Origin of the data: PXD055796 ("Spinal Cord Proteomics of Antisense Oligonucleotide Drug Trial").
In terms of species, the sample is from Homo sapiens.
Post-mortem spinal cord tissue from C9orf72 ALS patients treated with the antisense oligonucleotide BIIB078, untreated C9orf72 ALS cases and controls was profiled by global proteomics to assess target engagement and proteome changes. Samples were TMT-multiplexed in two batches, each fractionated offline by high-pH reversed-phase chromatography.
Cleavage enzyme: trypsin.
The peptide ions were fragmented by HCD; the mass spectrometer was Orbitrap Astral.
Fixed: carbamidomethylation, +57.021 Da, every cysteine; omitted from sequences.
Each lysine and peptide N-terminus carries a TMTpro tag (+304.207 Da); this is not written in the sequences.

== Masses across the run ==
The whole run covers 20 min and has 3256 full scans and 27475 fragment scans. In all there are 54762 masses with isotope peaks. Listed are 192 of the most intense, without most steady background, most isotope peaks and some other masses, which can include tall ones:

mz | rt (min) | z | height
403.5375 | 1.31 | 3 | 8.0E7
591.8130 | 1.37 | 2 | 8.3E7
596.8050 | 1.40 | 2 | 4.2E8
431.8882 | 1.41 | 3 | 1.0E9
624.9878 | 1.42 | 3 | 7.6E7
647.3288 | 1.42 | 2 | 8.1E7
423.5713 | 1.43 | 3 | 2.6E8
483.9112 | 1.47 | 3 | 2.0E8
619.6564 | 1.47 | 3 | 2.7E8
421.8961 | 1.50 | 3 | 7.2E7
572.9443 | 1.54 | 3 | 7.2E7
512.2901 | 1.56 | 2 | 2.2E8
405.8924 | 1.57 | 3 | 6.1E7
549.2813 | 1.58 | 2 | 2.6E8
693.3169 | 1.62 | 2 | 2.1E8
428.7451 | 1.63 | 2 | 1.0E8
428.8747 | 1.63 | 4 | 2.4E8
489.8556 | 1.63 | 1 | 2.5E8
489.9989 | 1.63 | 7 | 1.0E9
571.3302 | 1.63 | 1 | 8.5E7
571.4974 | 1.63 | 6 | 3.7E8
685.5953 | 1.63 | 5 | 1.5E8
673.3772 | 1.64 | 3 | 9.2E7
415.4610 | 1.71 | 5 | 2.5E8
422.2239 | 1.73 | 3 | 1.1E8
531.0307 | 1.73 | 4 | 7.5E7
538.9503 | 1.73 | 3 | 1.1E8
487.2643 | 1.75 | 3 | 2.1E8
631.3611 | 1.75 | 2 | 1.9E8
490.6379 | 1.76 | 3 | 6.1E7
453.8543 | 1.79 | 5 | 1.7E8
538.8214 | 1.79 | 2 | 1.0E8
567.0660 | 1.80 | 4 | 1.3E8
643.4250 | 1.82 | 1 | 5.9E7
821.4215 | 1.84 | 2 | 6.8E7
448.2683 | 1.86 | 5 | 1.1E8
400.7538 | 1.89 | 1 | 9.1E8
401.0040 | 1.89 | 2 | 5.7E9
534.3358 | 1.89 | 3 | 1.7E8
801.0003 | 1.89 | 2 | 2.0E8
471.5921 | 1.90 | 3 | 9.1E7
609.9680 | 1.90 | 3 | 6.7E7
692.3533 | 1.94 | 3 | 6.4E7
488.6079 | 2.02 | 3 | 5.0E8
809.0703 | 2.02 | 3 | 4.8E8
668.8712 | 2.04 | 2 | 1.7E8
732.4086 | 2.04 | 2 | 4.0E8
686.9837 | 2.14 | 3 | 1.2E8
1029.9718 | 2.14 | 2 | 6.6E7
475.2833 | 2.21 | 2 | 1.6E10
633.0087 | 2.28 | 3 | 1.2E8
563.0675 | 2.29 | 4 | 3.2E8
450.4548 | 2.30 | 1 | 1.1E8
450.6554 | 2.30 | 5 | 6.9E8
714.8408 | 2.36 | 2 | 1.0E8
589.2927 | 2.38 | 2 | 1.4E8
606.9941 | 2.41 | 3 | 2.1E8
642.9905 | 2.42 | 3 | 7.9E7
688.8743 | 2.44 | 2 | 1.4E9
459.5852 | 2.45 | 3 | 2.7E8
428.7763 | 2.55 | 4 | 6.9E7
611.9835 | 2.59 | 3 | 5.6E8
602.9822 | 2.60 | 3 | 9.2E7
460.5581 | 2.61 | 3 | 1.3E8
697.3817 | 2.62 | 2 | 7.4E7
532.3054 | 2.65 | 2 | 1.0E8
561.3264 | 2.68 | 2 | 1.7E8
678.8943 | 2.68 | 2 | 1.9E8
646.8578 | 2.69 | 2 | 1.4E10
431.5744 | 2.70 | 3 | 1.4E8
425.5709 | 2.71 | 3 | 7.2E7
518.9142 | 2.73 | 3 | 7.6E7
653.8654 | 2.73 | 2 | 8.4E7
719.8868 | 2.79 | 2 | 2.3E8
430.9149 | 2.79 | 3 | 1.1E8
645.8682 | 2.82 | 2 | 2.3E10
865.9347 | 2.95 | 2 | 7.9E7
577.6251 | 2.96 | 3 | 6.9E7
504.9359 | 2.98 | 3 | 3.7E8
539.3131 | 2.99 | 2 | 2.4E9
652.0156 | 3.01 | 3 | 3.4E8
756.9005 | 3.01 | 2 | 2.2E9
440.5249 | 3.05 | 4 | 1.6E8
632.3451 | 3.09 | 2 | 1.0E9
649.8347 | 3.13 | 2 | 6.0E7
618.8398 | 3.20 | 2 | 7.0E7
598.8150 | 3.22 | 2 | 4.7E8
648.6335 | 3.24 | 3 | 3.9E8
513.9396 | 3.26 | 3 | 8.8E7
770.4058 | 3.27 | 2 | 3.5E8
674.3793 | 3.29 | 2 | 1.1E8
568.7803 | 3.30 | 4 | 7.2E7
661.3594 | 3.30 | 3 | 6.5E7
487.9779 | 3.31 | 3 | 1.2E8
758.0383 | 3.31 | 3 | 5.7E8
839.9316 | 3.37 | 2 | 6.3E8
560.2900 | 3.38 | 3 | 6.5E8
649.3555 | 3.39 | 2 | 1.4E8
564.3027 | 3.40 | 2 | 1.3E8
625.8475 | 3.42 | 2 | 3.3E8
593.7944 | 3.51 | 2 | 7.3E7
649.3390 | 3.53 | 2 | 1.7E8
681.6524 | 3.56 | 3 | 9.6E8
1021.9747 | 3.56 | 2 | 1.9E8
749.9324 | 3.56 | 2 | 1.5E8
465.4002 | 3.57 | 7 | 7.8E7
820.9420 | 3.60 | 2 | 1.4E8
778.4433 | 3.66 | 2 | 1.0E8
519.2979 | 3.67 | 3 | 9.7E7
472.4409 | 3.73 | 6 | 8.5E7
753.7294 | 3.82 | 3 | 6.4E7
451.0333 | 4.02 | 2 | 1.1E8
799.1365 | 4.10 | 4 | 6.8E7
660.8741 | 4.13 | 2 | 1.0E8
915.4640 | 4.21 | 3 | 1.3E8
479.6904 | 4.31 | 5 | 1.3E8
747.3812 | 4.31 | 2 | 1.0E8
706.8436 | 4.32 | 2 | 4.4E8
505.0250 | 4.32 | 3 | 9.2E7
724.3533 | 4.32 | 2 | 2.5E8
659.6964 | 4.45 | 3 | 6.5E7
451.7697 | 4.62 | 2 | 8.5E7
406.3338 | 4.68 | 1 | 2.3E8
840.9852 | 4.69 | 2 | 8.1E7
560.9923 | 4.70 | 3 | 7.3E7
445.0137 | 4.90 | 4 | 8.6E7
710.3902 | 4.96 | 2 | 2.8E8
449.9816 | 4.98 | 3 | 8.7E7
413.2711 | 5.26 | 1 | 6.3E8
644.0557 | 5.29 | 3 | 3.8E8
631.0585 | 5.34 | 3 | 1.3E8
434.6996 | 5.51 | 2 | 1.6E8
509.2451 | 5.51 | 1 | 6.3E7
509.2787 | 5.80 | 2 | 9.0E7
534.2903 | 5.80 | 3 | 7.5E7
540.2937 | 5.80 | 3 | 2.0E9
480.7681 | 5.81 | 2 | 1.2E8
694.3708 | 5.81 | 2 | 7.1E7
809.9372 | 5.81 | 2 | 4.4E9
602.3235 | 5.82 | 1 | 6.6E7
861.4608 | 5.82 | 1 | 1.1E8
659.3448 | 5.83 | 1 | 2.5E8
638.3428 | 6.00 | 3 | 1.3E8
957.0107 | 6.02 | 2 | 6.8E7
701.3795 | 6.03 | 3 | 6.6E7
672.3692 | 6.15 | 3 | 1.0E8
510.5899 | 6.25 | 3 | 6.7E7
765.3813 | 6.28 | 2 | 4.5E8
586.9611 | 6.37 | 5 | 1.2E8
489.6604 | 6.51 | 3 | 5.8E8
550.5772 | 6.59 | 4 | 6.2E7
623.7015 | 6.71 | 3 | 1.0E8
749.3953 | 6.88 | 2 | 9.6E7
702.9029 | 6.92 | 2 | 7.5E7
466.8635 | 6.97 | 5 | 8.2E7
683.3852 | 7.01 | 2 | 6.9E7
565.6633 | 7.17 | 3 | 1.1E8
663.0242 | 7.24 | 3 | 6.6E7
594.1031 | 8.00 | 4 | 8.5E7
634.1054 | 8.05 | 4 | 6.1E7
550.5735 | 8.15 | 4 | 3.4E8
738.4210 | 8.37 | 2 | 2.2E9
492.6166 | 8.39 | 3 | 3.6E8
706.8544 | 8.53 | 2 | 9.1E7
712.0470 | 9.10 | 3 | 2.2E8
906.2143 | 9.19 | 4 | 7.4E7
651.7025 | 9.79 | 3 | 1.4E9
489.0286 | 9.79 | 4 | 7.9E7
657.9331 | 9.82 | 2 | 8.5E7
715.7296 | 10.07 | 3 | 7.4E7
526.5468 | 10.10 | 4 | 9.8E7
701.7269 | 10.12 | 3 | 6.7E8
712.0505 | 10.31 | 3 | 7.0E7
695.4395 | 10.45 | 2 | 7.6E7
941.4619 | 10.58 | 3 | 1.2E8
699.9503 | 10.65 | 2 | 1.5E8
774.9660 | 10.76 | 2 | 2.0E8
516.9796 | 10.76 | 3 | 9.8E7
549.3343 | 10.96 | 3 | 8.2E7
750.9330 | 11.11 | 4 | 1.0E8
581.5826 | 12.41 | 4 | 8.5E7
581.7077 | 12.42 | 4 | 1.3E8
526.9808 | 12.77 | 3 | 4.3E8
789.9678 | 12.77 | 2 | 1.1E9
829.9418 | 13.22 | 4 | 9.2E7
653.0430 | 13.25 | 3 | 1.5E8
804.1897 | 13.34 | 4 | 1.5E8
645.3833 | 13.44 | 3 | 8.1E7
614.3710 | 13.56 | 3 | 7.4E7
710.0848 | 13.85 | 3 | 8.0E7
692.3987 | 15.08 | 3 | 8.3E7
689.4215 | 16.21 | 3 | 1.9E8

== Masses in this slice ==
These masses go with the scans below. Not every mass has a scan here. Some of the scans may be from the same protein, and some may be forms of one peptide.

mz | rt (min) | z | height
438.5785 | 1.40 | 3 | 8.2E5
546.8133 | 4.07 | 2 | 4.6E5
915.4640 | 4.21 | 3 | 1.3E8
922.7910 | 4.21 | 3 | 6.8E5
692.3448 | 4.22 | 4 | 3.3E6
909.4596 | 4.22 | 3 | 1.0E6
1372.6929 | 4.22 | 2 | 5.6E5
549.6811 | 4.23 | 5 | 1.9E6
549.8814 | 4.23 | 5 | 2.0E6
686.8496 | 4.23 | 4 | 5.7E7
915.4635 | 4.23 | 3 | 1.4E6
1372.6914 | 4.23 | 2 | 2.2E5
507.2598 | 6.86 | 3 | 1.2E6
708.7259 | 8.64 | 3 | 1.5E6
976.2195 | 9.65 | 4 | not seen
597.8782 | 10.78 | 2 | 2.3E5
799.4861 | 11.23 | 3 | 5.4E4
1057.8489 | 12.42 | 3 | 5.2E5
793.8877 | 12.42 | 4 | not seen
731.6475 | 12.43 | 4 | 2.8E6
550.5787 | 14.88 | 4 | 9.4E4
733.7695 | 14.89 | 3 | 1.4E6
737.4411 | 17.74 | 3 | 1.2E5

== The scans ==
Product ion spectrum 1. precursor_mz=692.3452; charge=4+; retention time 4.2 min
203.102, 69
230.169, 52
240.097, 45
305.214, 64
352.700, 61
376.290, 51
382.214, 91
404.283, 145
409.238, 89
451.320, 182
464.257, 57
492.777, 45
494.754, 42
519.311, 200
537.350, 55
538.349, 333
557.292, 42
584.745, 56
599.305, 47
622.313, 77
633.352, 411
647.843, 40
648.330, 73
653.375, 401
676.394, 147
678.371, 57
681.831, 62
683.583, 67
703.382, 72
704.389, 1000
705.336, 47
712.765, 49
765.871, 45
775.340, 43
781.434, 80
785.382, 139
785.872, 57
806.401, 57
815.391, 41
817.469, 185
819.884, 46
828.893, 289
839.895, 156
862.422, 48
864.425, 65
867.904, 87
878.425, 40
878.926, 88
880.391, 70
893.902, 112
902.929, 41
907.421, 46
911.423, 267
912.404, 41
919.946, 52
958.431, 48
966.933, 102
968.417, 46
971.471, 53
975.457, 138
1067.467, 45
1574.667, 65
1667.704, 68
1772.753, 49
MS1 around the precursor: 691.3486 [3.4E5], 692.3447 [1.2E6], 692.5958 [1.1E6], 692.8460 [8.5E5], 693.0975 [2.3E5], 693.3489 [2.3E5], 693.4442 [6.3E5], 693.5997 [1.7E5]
Assigned peaks:
451.320: y1 +K
538.349: y2 +S
653.375: y3 +D
781.434: y4 +Q
867.904: y13 2+
911.423: y14 2+ +S
975.457: y15 2+ +Q
404.283: b1 +V
519.311: b2 +D
633.352: b3 +N
704.389: b4 +A
817.469: b5 +L
382.214: y4-H2O 2+
966.933: y15-NH3 2+
376.290: a1
676.394: a4
305.214: tag ion
Ranked matches:
1. VDNALQSGNSQESVTEQDSK plus a sodium ion in place of a proton (+21.982 Da), site not determined, 90%

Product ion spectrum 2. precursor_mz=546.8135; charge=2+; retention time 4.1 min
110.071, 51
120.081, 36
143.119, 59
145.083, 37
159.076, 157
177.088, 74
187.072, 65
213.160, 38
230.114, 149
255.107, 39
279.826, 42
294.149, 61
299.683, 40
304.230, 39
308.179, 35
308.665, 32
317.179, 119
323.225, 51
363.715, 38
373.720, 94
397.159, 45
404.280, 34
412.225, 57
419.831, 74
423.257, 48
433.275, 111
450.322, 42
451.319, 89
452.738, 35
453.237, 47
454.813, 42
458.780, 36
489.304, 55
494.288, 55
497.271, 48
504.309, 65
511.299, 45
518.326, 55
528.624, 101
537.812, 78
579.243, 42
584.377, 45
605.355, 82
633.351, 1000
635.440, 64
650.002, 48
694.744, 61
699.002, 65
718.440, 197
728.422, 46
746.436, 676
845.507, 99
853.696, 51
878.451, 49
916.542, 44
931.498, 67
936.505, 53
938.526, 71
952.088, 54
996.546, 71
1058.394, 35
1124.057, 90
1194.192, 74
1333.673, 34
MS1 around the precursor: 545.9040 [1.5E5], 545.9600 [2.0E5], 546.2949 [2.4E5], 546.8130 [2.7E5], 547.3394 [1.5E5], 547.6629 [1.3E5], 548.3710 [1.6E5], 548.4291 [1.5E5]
Assigned peaks:
177.088: y2 +AS
433.275: b1 +Q
504.309: b2 +A
633.351: b3 +E
746.436: b4 +L
845.507: b5 +V
916.542: b6 +A
159.076: y2-H2O
230.114: y3-H2O
728.422: b4-H2O
605.355: a3
718.440: a4
537.812: prec-H2O 2+
213.160: int(LV)
Ranked matches:
1. QAELVAAS, 99%

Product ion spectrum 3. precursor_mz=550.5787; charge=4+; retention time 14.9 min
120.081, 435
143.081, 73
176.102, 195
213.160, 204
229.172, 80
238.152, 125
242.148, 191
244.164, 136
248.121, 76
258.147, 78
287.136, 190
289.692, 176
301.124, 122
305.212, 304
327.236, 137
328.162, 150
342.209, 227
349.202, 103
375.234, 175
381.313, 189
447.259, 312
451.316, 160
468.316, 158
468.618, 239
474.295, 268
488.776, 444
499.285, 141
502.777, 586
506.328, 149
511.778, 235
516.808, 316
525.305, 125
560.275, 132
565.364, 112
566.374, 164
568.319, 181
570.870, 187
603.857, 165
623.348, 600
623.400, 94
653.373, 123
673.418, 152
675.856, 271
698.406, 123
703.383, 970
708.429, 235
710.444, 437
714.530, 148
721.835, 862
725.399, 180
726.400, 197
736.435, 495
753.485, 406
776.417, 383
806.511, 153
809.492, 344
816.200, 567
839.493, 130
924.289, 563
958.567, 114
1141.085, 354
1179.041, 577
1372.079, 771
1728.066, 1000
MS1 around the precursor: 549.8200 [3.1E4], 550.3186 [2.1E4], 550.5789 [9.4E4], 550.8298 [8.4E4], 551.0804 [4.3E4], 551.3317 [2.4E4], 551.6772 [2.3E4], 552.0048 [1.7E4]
Assigned peaks:
451.316: y1 +K
623.400: y3 +TA
710.444: y4 +S
623.348: b4
736.435: b5 +L
474.295: y7-H2O 2+
120.081: immonium F
Ranked matches:
1. GFGGLTGQIVAALSTAK, 90%

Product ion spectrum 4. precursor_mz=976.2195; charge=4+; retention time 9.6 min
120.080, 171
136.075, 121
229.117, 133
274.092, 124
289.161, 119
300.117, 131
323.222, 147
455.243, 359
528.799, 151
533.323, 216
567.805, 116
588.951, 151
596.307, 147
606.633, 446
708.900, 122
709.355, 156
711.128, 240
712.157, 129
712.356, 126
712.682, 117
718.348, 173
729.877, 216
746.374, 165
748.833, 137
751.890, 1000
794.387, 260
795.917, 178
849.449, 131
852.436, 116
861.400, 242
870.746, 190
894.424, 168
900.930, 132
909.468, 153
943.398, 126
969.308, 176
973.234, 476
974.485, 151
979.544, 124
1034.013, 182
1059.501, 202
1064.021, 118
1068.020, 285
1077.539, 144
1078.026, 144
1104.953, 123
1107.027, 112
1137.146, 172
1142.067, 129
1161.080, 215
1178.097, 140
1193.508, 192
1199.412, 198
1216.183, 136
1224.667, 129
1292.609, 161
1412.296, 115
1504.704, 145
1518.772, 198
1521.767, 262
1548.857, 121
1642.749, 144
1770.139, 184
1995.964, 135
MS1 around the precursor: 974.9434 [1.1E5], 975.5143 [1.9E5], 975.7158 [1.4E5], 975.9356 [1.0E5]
Assigned peaks:
289.161: y2 +NR
746.374: y6
861.400: y7 +D
974.485: y8 +I
533.323: b2 +DI
606.633: b13 3+
718.348: b16 3+ +YAT
900.930: b13-NH3 2+
1068.020: b16-H2O 2+
136.075: immonium Y
Ranked matches:
1. DIASTPHELYRN[Deamidated]DYATMLPDSTEIDQDTINR as its M+2 isotope, 50%
2. DIASTPHELYRNDYATMLPDSTEIDQDTINR as its M+3 isotope, 5%
Deamidation and a 13C precursor both add about 1 Da.

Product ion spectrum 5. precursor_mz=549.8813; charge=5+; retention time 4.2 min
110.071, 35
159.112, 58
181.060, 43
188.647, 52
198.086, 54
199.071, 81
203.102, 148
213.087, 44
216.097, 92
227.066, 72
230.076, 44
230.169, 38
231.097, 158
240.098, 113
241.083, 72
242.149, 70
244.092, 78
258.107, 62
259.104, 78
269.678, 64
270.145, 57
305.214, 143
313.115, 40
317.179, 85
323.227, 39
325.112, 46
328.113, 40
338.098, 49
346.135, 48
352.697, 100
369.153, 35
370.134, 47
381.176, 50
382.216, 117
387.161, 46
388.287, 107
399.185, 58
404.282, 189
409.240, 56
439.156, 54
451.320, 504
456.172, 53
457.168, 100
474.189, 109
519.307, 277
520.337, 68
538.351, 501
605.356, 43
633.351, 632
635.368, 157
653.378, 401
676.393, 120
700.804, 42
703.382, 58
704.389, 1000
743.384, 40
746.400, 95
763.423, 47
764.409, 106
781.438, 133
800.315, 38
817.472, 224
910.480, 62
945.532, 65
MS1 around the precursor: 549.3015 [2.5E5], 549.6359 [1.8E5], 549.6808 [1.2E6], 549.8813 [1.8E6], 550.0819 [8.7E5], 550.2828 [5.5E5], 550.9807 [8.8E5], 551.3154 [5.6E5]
Assigned peaks:
451.320: y1 +K
538.351: y2 +S
269.678: y2 2+
653.378: y3 +D
781.438: y4 +Q
910.480: y5 +E
404.282: b1 +V
519.307: b2 +D
633.351: b3 +N
704.389: b4 +A
817.472: b5 +L
945.532: b6 +Q
520.337: y2-H2O
635.368: y3-H2O
763.423: y4-H2O
764.409: y4-NH3
382.216: y4-H2O 2+
605.356: a3
676.393: a4
198.086: int(QS-H2O)
203.102: int(TE-CO)
213.087: int(TE-H2O)
216.097: int(QS)
230.076: int(DN)
231.097: int(TE)
240.098: int(QE-H2O)
242.149: int(LQ)
244.092: int(QD)
258.107: int(QE)
259.104: int(SGN)
346.135: int(SGNS)
387.161: int(QSGN)
305.214: tag ion
Ranked matches:
1. VDNALQSGNSQESVTEQDSK as its M+1 isotope, 98%

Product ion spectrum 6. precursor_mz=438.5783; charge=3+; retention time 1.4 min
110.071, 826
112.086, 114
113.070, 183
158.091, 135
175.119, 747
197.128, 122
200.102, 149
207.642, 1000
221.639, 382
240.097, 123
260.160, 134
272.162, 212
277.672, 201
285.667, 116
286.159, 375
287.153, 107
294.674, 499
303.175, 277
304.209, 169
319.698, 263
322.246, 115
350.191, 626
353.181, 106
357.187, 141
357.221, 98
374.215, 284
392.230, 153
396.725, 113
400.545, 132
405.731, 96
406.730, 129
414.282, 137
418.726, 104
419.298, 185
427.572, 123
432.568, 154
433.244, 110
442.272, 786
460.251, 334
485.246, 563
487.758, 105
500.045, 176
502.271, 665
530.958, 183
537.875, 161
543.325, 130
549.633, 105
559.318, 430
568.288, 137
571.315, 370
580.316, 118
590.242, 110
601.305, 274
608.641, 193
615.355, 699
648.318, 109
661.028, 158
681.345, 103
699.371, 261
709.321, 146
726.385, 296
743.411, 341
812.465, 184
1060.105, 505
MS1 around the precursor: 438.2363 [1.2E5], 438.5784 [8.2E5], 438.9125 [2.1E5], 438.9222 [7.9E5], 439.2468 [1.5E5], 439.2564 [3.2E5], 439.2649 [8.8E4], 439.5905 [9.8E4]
Assigned peaks:
175.119: y1 +R
303.175: y2 +Q
374.215: y3 +A
502.271: y4 +Q
615.355: y5 +L
743.411: y6 +Q
442.272: b1 +H
221.639: b1 2+
571.315: b2 +E
286.159: b2 2+
699.371: b3 +Q
350.191: b3 2+
812.465: b4 +L
406.730: b4 2+
158.091: y1-NH3
357.187: y3-NH3
485.246: y4-NH3
726.385: y6-NH3
414.282: a1
543.325: a2
432.568: prec-H2O 3+
200.102: int(QA)
110.071: immonium H
112.086: immonium R-NH3
Ranked matches:
1. HEQLQAQR, 99%

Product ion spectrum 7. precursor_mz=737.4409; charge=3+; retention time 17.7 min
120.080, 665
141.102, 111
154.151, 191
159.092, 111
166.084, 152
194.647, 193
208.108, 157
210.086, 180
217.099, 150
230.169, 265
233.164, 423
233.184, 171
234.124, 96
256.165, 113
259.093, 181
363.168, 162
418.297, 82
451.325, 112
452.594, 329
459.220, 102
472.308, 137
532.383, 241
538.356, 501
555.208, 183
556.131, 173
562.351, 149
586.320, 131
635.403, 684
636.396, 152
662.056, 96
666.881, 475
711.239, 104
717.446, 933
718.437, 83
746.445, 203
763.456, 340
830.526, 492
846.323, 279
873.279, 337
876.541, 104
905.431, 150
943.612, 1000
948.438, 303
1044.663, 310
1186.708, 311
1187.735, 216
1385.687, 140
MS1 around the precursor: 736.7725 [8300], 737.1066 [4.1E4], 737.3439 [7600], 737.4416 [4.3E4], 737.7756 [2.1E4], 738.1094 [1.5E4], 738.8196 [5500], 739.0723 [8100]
Assigned peaks:
451.325: y1 +K
538.356: y2 +S
635.403: y3 +P
763.456: y4 +Q
876.541: y5 +L
418.297: b1 +L
717.446: b4 +IDA
830.526: b5 +L
943.612: b6 +I
1186.708: b8 +EN
746.445: y4-NH3
120.080: immonium F
Ranked matches:
1. LIDALIENFLQPSK as its M+1 isotope, 99%

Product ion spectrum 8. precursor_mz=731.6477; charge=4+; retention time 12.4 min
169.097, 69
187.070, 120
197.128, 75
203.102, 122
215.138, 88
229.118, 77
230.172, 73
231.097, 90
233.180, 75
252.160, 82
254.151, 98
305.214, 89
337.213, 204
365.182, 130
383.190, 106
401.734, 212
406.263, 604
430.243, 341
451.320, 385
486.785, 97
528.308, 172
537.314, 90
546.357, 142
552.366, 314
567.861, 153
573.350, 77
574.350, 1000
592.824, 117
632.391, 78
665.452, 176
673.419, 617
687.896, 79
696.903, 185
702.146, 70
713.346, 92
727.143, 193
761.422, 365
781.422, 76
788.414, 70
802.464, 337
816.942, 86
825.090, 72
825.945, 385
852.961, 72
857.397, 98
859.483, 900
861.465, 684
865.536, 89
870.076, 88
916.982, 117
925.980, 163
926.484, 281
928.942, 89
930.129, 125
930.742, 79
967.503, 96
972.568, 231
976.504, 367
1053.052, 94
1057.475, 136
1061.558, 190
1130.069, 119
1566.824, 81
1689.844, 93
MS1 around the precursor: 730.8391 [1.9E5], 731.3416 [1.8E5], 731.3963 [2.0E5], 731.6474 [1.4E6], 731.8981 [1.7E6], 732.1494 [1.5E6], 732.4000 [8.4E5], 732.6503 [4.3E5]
Assigned peaks:
451.320: y1 +K
552.366: y2 +T
665.452: y3 +L
865.536: y5 +AE
567.861: y7 2+ +LR
696.903: y9 2+ +EE
761.422: y10 2+ +E
825.945: y11 2+ +E
861.465: y12 2+ +A
925.980: y13 2+ +E
976.504: y14 2+ +T
1061.558: y16 2+ +GL
406.263: b1 +T
574.350: b3 +PA
673.419: b4 +V
802.464: b5 +E
859.483: b6 +G
972.568: b7 +L
1130.069: b18 2+
687.896: y9-H2O 2+
816.942: y11-H2O 2+
916.982: y13-H2O 2+
967.503: y14-H2O 2+
1053.052: y16-NH3 2+
546.357: a3
727.143: prec-H2O 4+
169.097: int(PA)
187.070: int(EG)
197.128: int(LT-H2O)
203.102: int(TE-CO)
215.138: int(LT)
229.118: int(VE)
231.097: int(TE)
305.214: tag ion
926.484: y13 2+ M+1
Ranked matches:
1. TPAVEGLTEAEEEELRAELTK, 99%

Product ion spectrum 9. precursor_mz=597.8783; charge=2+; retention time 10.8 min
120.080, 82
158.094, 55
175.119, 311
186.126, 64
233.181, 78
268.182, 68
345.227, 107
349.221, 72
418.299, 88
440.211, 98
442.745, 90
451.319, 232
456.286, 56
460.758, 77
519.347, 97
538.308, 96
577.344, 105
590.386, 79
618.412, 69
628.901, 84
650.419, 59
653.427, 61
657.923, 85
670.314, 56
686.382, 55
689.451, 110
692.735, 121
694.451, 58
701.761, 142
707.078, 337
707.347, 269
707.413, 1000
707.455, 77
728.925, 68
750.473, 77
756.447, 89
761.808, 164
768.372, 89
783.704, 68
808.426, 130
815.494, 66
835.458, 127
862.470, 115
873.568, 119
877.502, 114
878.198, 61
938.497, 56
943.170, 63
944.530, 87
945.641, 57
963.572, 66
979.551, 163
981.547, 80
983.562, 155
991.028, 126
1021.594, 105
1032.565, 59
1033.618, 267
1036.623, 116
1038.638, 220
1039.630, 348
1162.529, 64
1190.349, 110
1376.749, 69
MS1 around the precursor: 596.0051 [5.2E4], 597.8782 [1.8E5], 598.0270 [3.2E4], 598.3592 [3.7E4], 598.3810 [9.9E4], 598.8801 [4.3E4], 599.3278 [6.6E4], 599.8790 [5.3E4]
Assigned peaks:
175.119: y1 +R
577.344: y5
418.299: b1 +L
519.347: b2 +T
618.412: b3 +V
689.451: b4 +A
873.568: b6 +AI
158.094: y1-NH3
120.080: immonium F
Ranked matches:
1. LTVAAIFR, 75%

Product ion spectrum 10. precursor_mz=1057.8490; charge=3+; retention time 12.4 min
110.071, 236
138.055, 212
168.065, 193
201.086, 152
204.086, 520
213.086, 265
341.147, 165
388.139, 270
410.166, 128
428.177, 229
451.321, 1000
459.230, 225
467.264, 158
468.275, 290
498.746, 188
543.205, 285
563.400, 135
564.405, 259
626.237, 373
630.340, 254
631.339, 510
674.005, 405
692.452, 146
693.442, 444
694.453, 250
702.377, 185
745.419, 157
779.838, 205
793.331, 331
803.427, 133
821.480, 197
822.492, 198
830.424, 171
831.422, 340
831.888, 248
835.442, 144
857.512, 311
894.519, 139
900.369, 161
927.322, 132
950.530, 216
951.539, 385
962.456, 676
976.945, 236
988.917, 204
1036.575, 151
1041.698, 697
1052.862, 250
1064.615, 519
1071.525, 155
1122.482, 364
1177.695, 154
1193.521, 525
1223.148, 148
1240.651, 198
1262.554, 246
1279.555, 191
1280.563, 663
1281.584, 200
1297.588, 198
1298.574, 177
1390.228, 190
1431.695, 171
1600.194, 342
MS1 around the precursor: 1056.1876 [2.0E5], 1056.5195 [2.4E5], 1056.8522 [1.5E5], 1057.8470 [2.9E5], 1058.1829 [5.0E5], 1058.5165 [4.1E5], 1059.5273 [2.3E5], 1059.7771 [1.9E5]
Assigned peaks:
451.321: y1 +K
564.405: y2 +L
693.442: y3 +E
822.492: y4 +E
951.539: y5 +E
1064.615: y6 +L
1177.695: y7 +L
468.275: b1 +Y
631.339: b2 +Y
702.377: b3 +A
831.422: b4 +E
962.456: b5 +M
1122.482: b6 +C
1193.521: b7 +A
1280.563: b8 +S
467.264: y5-H2O 2+
1262.554: b8-H2O
803.427: a4
341.147: int(PDQ)
428.177: int(SPDQ)
543.205: int(PDQSD)
Ranked matches:
1. YYAEMCASPDQSDTALLEEELK, 99%

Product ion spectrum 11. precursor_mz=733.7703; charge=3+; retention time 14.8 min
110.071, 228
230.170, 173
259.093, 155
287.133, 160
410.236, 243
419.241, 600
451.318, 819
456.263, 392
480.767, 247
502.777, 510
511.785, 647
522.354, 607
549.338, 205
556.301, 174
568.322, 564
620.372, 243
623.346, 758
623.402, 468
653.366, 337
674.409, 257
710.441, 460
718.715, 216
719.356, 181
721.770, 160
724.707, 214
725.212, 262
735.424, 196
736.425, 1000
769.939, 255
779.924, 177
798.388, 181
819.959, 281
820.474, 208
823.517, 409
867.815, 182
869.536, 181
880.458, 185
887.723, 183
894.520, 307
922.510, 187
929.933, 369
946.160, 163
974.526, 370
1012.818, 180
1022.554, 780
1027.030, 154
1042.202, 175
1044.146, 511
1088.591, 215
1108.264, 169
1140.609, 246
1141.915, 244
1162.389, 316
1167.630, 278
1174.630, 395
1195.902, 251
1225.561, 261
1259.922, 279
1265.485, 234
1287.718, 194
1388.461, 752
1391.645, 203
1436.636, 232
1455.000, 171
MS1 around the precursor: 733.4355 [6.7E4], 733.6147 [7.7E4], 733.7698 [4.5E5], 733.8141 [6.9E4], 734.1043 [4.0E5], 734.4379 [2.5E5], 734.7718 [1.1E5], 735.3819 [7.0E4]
Same neutral mass as scan 3, in a different charge state and at about the same time. The peaks in common include that scan's b4, b5, y1, y3 and y4.
Assigned peaks:
451.318: y1 +K
522.354: y2 +A
623.402: y3 +T
710.441: y4 +S
823.517: y5 +L
623.346: b4
736.425: b5 +L
1022.554: b8 +TGQ
287.133: int(TGQ)
Ranked matches:
1. GFGGLTGQIVAALSTAK, 99%

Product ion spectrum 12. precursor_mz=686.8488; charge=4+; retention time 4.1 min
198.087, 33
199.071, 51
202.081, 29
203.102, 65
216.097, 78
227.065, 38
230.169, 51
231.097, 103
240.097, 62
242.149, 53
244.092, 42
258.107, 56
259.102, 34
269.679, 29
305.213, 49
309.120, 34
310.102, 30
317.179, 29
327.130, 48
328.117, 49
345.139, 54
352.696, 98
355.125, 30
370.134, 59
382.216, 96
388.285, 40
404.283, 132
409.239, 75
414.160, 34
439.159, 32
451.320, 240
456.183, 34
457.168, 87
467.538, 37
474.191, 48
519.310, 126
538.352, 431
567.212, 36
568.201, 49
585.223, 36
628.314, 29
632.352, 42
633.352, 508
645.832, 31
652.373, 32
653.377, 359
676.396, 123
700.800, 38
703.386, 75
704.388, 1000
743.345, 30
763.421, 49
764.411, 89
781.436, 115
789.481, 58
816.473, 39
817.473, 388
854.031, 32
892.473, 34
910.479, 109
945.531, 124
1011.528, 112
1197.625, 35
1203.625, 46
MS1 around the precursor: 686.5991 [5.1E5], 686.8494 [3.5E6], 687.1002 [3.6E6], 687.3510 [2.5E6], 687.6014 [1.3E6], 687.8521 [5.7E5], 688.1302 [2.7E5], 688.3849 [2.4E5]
Against scan 1, this peptide measures about 21.99 Da lighter. Shared peaks include that scan's b2, b3, b4, b5, y1, y2, y3 and y4.
Assigned peaks:
451.320: y1 +K
538.352: y2 +S
269.679: y2 2+
653.377: y3 +D
781.436: y4 +Q
910.479: y5 +E
1011.528: y6 +T
1197.625: y8 +SV
404.283: b1 +V
519.310: b2 +D
633.352: b3 +N
704.388: b4 +A
817.473: b5 +L
945.531: b6 +Q
1203.625: b9 +SGN
763.421: y4-H2O
764.411: y4-NH3
382.216: y4-H2O 2+
892.473: y5-H2O
676.396: a4
789.481: a5
198.087: int(QS-H2O)
202.081: int(NS)
203.102: int(TE-CO)
216.097: int(QS)
231.097: int(TE)
240.097: int(QE-H2O)
242.149: int(LQ)
244.092: int(QD)
258.107: int(QE)
259.102: int(SGN)
327.130: int(SQE-H2O)
345.139: int(SQE)
305.213: tag ion
Ranked matches:
1. VDNALQSGNSQESVTEQDSK, 99%

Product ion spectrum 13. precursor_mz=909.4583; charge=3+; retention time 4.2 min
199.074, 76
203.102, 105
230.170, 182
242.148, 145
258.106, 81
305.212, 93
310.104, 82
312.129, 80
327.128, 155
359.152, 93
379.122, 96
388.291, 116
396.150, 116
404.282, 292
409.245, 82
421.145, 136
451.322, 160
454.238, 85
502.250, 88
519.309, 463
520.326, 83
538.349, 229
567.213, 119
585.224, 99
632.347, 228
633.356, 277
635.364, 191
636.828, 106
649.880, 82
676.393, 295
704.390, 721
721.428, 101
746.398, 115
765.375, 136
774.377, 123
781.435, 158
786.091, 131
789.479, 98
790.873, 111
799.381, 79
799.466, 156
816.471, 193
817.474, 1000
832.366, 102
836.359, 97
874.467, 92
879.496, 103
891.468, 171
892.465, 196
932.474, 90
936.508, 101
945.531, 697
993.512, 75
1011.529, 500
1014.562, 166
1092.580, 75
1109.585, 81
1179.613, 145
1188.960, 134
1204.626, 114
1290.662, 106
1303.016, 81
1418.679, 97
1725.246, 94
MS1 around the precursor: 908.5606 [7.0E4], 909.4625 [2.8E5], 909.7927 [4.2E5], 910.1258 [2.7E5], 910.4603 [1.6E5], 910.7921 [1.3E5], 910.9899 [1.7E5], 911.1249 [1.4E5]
Against scan 12, this peptide measures about 18.01 Da lighter. Shared peaks include that scan's b1, b2, b3, b4, b5, b6, y1 and y2. Moved by the same mass: that scan's y3 to 635.364, y5 to 892.465, y6 to 993.512, y8 to 1179.613.
Assigned peaks:
451.322: y1 +K
538.349: y2 +S
635.364: y3 +D[Dehydrated]
892.465: y5 +EQ
993.512: y6 +T
1092.580: y7 +V
1179.613: y8 +S
404.282: b1 +V
519.309: b2 +D
633.356: b3 +N
704.390: b4 +A
817.474: b5 +L
945.531: b6 +Q
1290.662: b10
746.398: y4-NH3
874.467: y5-H2O
799.466: b5-H2O
1014.562: b7-H2O
676.393: a4
789.479: a5
242.148: int(LQ)
258.106: int(QE)
305.212: tag ion
Ranked matches:
1. VDNALQSGNSQESVTEQD[Dehydrated]SK, 75%
2. VDNALQSGNSQESVTE[Dehydrated]QDSK, 10%
Localization is not certain.

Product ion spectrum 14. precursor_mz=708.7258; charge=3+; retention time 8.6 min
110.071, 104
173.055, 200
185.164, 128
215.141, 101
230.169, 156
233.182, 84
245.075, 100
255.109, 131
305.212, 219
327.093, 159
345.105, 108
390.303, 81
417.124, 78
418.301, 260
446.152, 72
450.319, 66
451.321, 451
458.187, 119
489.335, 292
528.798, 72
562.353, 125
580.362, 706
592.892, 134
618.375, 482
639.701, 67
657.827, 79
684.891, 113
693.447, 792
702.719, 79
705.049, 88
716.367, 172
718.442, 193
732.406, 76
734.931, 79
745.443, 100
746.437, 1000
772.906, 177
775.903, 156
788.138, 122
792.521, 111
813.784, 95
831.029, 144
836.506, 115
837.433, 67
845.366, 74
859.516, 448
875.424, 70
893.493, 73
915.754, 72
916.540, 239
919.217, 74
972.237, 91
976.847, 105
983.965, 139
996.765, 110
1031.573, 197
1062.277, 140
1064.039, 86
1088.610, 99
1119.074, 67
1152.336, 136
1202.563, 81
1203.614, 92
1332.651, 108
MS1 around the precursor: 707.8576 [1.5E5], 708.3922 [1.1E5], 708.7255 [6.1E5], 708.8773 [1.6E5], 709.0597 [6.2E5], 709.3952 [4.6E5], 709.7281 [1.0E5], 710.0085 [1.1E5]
Assigned peaks:
451.321: y1 +K
580.362: y2 +E
693.447: y3 +I
792.521: y4 +V
418.301: b1 +I
489.335: b2 +A
618.375: b3 +E
746.437: b4 +Q
859.516: b5 +L
916.540: b6 +G
1031.573: b7 +D
1088.610: b8 +G
1203.614: b9 +D
1332.651: b10 +E
562.353: y2-H2O
390.303: a1
718.442: a4
702.719: prec-H2O 3+
173.055: int(GD)
245.075: int(DE)
345.105: int(GDGD)
417.124: int(DGDE)
305.212: tag ion
Ranked matches:
1. IAEQLGDGDEVIEK, 99%

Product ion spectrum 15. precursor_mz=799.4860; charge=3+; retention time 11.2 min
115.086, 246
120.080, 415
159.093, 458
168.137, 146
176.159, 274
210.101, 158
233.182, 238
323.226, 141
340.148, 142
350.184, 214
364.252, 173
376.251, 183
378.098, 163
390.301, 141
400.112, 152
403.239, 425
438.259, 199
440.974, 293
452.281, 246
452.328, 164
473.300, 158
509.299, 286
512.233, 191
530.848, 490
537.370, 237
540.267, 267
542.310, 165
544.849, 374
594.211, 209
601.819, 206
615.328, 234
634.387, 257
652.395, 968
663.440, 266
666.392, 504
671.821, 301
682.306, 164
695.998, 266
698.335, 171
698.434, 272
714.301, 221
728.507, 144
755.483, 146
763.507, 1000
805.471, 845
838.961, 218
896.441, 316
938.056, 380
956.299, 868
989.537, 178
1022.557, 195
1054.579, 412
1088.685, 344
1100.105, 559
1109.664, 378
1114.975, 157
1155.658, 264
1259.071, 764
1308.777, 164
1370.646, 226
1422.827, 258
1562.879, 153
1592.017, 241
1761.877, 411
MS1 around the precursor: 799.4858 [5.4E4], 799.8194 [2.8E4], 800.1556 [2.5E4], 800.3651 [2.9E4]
Assigned peaks:
805.471: y4
403.239: y4 2+
1308.777: y9
452.281: b1 +F
509.299: b2 +G
1088.685: b4 +FK
544.849: b4 2+
698.434: b7 2+ +PPI
120.080: immonium F
Ranked matches:
1. FGFKPPIPVPEQK, 35%

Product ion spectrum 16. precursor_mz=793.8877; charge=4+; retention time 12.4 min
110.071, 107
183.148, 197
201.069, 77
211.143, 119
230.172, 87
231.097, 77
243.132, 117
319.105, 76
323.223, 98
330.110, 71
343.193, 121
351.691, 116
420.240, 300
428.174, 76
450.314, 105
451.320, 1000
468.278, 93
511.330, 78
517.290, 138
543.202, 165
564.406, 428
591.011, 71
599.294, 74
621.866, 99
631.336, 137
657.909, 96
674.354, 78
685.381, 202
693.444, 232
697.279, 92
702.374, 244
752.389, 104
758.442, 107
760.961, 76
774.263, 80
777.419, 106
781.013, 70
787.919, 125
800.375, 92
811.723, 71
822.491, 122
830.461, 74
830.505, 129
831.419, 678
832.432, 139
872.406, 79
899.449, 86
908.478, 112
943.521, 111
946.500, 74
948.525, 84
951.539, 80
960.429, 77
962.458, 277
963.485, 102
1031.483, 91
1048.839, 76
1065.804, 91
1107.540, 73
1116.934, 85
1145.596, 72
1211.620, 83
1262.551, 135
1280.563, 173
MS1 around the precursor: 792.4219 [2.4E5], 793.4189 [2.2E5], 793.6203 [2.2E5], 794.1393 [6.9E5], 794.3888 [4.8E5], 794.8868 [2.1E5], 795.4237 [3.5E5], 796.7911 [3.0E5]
Assigned peaks:
451.320: y1 +K
564.406: y2 +L
693.444: y3 +E
822.491: y4 +E
951.539: y5 +E
946.500: y14 2+
468.278: b1 +Y
631.336: b2 +Y
702.374: b3 +A
831.419: b4 +E
962.458: b5 +M
1280.563: b8 +CAS
1262.551: b8-H2O
243.132: int(LE)
319.105: int(CAS)
543.202: int(PDQSD)
Ranked matches:
1. YYAEMCASPDQSDTALLEEELK as its M+1 isotope, 99%

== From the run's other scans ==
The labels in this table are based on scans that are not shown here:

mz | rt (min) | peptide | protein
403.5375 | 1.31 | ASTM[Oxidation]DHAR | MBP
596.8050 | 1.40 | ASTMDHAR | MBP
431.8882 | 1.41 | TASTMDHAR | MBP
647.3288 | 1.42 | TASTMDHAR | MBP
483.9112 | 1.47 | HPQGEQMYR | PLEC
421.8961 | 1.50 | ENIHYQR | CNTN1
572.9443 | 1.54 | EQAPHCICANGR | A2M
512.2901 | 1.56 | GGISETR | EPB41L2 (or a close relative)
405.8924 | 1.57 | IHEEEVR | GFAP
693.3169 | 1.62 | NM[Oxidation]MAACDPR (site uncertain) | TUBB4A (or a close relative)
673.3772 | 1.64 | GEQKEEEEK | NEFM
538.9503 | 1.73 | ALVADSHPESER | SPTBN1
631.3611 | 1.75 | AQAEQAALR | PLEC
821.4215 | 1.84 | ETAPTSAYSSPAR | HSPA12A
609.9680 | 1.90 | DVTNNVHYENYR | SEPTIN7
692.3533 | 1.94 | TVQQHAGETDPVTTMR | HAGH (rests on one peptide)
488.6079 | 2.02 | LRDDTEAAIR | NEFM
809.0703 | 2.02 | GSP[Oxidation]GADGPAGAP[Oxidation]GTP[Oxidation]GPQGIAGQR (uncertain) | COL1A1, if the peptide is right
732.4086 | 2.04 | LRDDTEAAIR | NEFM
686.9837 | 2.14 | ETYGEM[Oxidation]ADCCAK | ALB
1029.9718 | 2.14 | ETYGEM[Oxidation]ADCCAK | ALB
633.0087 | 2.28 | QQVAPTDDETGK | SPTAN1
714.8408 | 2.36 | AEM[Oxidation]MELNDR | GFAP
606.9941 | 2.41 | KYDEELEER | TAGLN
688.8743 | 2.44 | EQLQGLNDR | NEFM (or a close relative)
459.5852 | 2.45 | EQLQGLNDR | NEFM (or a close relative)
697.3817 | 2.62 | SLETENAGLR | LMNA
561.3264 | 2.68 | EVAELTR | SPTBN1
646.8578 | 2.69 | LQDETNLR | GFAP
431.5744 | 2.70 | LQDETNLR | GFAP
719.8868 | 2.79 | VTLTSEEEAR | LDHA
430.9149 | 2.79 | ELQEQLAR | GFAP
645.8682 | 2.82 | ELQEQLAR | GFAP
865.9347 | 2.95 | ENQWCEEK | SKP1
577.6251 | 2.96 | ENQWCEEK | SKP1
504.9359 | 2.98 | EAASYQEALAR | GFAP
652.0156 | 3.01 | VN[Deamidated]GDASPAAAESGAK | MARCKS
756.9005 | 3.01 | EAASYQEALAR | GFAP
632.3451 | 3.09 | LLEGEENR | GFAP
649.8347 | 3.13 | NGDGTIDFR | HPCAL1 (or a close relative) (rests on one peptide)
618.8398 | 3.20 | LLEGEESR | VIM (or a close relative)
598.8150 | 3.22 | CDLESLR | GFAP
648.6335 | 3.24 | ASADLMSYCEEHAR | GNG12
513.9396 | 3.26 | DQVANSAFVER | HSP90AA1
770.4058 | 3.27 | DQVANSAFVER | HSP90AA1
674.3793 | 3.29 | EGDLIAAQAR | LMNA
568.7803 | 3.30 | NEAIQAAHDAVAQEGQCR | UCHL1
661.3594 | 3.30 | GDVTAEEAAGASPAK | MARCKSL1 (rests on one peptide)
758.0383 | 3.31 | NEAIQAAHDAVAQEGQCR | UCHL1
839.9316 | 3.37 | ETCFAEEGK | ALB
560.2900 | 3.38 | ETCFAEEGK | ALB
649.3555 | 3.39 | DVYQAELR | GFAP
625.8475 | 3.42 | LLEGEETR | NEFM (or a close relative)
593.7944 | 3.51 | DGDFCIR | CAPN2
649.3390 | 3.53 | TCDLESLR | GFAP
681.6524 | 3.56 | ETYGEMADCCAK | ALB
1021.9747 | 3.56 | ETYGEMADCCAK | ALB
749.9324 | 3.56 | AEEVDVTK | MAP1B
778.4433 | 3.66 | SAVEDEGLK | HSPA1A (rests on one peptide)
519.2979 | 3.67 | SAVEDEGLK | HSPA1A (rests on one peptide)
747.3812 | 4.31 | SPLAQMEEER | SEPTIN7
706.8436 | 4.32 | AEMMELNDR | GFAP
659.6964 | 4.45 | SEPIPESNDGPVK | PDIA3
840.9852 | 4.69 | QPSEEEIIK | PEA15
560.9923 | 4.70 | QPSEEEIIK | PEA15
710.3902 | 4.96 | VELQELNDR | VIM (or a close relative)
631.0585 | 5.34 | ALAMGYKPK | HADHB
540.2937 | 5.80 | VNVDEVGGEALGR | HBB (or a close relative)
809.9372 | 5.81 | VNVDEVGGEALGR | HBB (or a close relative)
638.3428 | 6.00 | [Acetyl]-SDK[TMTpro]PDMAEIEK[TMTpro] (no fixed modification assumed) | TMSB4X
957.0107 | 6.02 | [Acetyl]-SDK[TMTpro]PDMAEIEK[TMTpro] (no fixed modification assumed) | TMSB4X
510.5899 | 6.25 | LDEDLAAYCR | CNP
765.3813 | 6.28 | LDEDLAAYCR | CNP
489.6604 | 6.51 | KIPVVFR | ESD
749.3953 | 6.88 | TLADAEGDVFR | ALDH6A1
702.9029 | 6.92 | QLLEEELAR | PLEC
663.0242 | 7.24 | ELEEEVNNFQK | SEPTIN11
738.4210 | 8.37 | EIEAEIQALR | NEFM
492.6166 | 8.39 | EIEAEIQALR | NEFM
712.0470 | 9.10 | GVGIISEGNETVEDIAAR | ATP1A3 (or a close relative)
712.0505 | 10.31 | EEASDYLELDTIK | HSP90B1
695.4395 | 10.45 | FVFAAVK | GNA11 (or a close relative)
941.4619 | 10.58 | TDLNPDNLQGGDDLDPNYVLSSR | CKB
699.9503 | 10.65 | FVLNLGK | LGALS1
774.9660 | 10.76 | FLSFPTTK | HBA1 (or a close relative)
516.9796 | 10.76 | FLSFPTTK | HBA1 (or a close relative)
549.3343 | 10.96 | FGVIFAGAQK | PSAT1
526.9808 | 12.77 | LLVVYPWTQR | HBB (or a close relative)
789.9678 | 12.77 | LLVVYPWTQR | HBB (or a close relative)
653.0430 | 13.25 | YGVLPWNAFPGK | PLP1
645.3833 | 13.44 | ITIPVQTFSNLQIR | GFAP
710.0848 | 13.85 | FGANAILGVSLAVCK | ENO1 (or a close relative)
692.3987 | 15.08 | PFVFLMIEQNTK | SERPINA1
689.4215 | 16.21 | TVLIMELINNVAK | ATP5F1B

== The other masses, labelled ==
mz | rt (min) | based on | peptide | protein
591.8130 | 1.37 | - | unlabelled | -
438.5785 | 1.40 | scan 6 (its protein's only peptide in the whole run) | HEQLQAQR | CCDC88B (rests on one peptide)
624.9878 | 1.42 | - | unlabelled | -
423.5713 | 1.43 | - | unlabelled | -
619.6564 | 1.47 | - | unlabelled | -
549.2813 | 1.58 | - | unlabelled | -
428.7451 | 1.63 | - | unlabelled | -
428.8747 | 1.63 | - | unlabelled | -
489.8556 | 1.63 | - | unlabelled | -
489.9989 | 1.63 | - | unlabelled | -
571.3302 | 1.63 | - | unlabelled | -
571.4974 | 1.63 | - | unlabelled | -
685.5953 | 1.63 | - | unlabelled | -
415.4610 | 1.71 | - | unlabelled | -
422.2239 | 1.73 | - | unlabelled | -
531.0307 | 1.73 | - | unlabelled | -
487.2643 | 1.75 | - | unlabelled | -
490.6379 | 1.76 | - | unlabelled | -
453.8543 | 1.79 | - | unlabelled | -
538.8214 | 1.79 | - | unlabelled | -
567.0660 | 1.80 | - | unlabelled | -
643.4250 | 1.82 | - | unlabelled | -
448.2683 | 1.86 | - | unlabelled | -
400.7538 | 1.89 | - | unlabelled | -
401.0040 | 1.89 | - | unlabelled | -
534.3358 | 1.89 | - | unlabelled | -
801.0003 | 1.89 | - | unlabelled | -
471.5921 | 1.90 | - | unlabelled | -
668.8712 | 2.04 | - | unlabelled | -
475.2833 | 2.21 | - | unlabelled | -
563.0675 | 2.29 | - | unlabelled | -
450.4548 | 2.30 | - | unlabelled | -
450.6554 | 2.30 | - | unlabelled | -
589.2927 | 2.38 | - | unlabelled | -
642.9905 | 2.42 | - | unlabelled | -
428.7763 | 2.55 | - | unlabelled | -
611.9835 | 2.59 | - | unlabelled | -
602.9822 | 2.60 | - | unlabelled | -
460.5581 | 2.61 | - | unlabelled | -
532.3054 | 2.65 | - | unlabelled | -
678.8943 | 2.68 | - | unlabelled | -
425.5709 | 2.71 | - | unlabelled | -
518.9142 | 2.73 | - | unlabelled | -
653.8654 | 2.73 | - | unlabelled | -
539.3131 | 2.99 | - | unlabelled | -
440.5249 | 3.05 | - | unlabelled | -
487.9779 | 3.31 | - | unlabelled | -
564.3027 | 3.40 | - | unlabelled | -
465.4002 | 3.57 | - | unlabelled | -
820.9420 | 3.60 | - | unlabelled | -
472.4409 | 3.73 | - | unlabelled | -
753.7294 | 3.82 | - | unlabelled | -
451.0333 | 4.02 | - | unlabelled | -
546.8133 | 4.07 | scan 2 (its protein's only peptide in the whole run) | QAELVAAS | CHMP6 (rests on one peptide)
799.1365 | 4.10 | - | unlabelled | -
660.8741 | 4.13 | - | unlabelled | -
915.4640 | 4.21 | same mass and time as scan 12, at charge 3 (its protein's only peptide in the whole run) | VDNALQSGNSQESVTEQDSK | IGKC (or a close relative) (rests on one peptide)
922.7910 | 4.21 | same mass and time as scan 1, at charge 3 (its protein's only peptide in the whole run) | VDNALQSGNSQESVTEQDSK and a sodium ion in place of a proton (+21.982 Da), position not fixed by the fragments | IGKC (or a close relative) (rests on one peptide)
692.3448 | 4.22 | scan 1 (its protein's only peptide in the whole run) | VDNALQSGNSQESVTEQDSK with a sodium ion in place of a proton (+21.982 Da); the site is not settled | IGKC (or a close relative) (rests on one peptide)
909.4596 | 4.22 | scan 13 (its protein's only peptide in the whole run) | VDNALQSGNSQESVTEQD[Dehydrated]SK (site uncertain) | IGKC (or a close relative) (rests on one peptide)
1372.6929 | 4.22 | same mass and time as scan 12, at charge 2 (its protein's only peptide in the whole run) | VDNALQSGNSQESVTEQDSK | IGKC (or a close relative) (rests on one peptide)
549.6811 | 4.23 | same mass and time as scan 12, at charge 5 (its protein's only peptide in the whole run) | VDNALQSGNSQESVTEQDSK | IGKC (or a close relative) (rests on one peptide)
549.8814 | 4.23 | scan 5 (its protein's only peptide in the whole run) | VDNALQSGNSQESVTEQDSK as its M+1 isotope | IGKC (or a close relative) (rests on one peptide)
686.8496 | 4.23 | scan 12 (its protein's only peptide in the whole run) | VDNALQSGNSQESVTEQDSK | IGKC (or a close relative) (rests on one peptide)
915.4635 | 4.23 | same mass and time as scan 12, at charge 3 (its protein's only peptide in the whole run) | VDNALQSGNSQESVTEQDSK | IGKC (or a close relative) (rests on one peptide)
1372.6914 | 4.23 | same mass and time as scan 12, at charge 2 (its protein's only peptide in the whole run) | VDNALQSGNSQESVTEQDSK | IGKC (or a close relative) (rests on one peptide)
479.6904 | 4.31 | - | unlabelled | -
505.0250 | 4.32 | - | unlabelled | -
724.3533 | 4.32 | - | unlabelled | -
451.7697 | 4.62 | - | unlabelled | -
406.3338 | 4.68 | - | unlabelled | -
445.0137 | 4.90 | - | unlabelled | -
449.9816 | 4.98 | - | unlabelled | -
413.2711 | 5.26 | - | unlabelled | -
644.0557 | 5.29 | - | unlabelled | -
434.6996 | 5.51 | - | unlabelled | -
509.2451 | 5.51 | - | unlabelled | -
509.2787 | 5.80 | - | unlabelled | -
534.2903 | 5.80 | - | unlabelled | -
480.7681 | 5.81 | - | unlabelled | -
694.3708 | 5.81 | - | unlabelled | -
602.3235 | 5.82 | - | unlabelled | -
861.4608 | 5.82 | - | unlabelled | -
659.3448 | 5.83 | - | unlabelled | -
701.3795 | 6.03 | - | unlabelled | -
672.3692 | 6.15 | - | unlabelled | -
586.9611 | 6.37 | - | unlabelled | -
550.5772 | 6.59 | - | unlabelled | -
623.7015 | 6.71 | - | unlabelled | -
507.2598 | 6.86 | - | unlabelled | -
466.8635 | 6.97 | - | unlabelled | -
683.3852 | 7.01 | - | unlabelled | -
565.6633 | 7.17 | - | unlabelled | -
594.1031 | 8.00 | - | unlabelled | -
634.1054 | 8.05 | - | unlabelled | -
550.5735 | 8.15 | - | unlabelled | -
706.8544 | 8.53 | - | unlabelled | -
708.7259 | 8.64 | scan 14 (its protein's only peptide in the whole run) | IAEQLGDGDEVIEK | PMM1 (rests on one peptide)
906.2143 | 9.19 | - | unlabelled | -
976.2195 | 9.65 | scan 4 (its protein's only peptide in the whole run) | DIASTPHELYRN[Deamidated]DYATMLPDSTEIDQDTINR as its M+2 isotope (uncertain) | COL6A2, if the peptide is right (rests on one peptide)
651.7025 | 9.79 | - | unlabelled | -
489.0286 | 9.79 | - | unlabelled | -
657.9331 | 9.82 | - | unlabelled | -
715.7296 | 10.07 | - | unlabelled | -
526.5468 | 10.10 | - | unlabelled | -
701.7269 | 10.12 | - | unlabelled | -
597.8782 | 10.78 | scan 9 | LTVAAIFR (uncertain) | TUBB2B (or a close relative), if the peptide is right
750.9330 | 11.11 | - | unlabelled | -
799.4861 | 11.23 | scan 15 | FGFKPPIPVPEQK (only a guess) | PGM2L1, if the peptide is right
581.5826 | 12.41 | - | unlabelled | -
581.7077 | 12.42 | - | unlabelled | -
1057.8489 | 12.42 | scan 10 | YYAEMCASPDQSDTALLEEELK | PGM2L1
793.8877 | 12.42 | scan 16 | YYAEMCASPDQSDTALLEEELK as its M+1 isotope | PGM2L1
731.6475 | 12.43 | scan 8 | TPAVEGLTEAEEEELRAELTK | TPD52L2
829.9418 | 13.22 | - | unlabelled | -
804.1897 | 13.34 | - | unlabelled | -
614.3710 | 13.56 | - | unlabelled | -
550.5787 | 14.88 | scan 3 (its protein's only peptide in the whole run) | GFGGLTGQIVAALSTAK | PRG4 (rests on one peptide)
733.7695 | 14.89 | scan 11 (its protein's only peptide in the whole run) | GFGGLTGQIVAALSTAK | PRG4 (rests on one peptide)
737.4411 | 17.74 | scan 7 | LIDALIENFLQPSK as its M+1 isotope | PGM2L1

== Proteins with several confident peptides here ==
- Scans 7, 10 and 16: 2 peptides of Glucose 1,6-bisphosphate synthase (PGM2L1, Q6PCE3). These scans cover residues 578-599 and 601-614 of its 622 residues. Scan 15 may belong here too.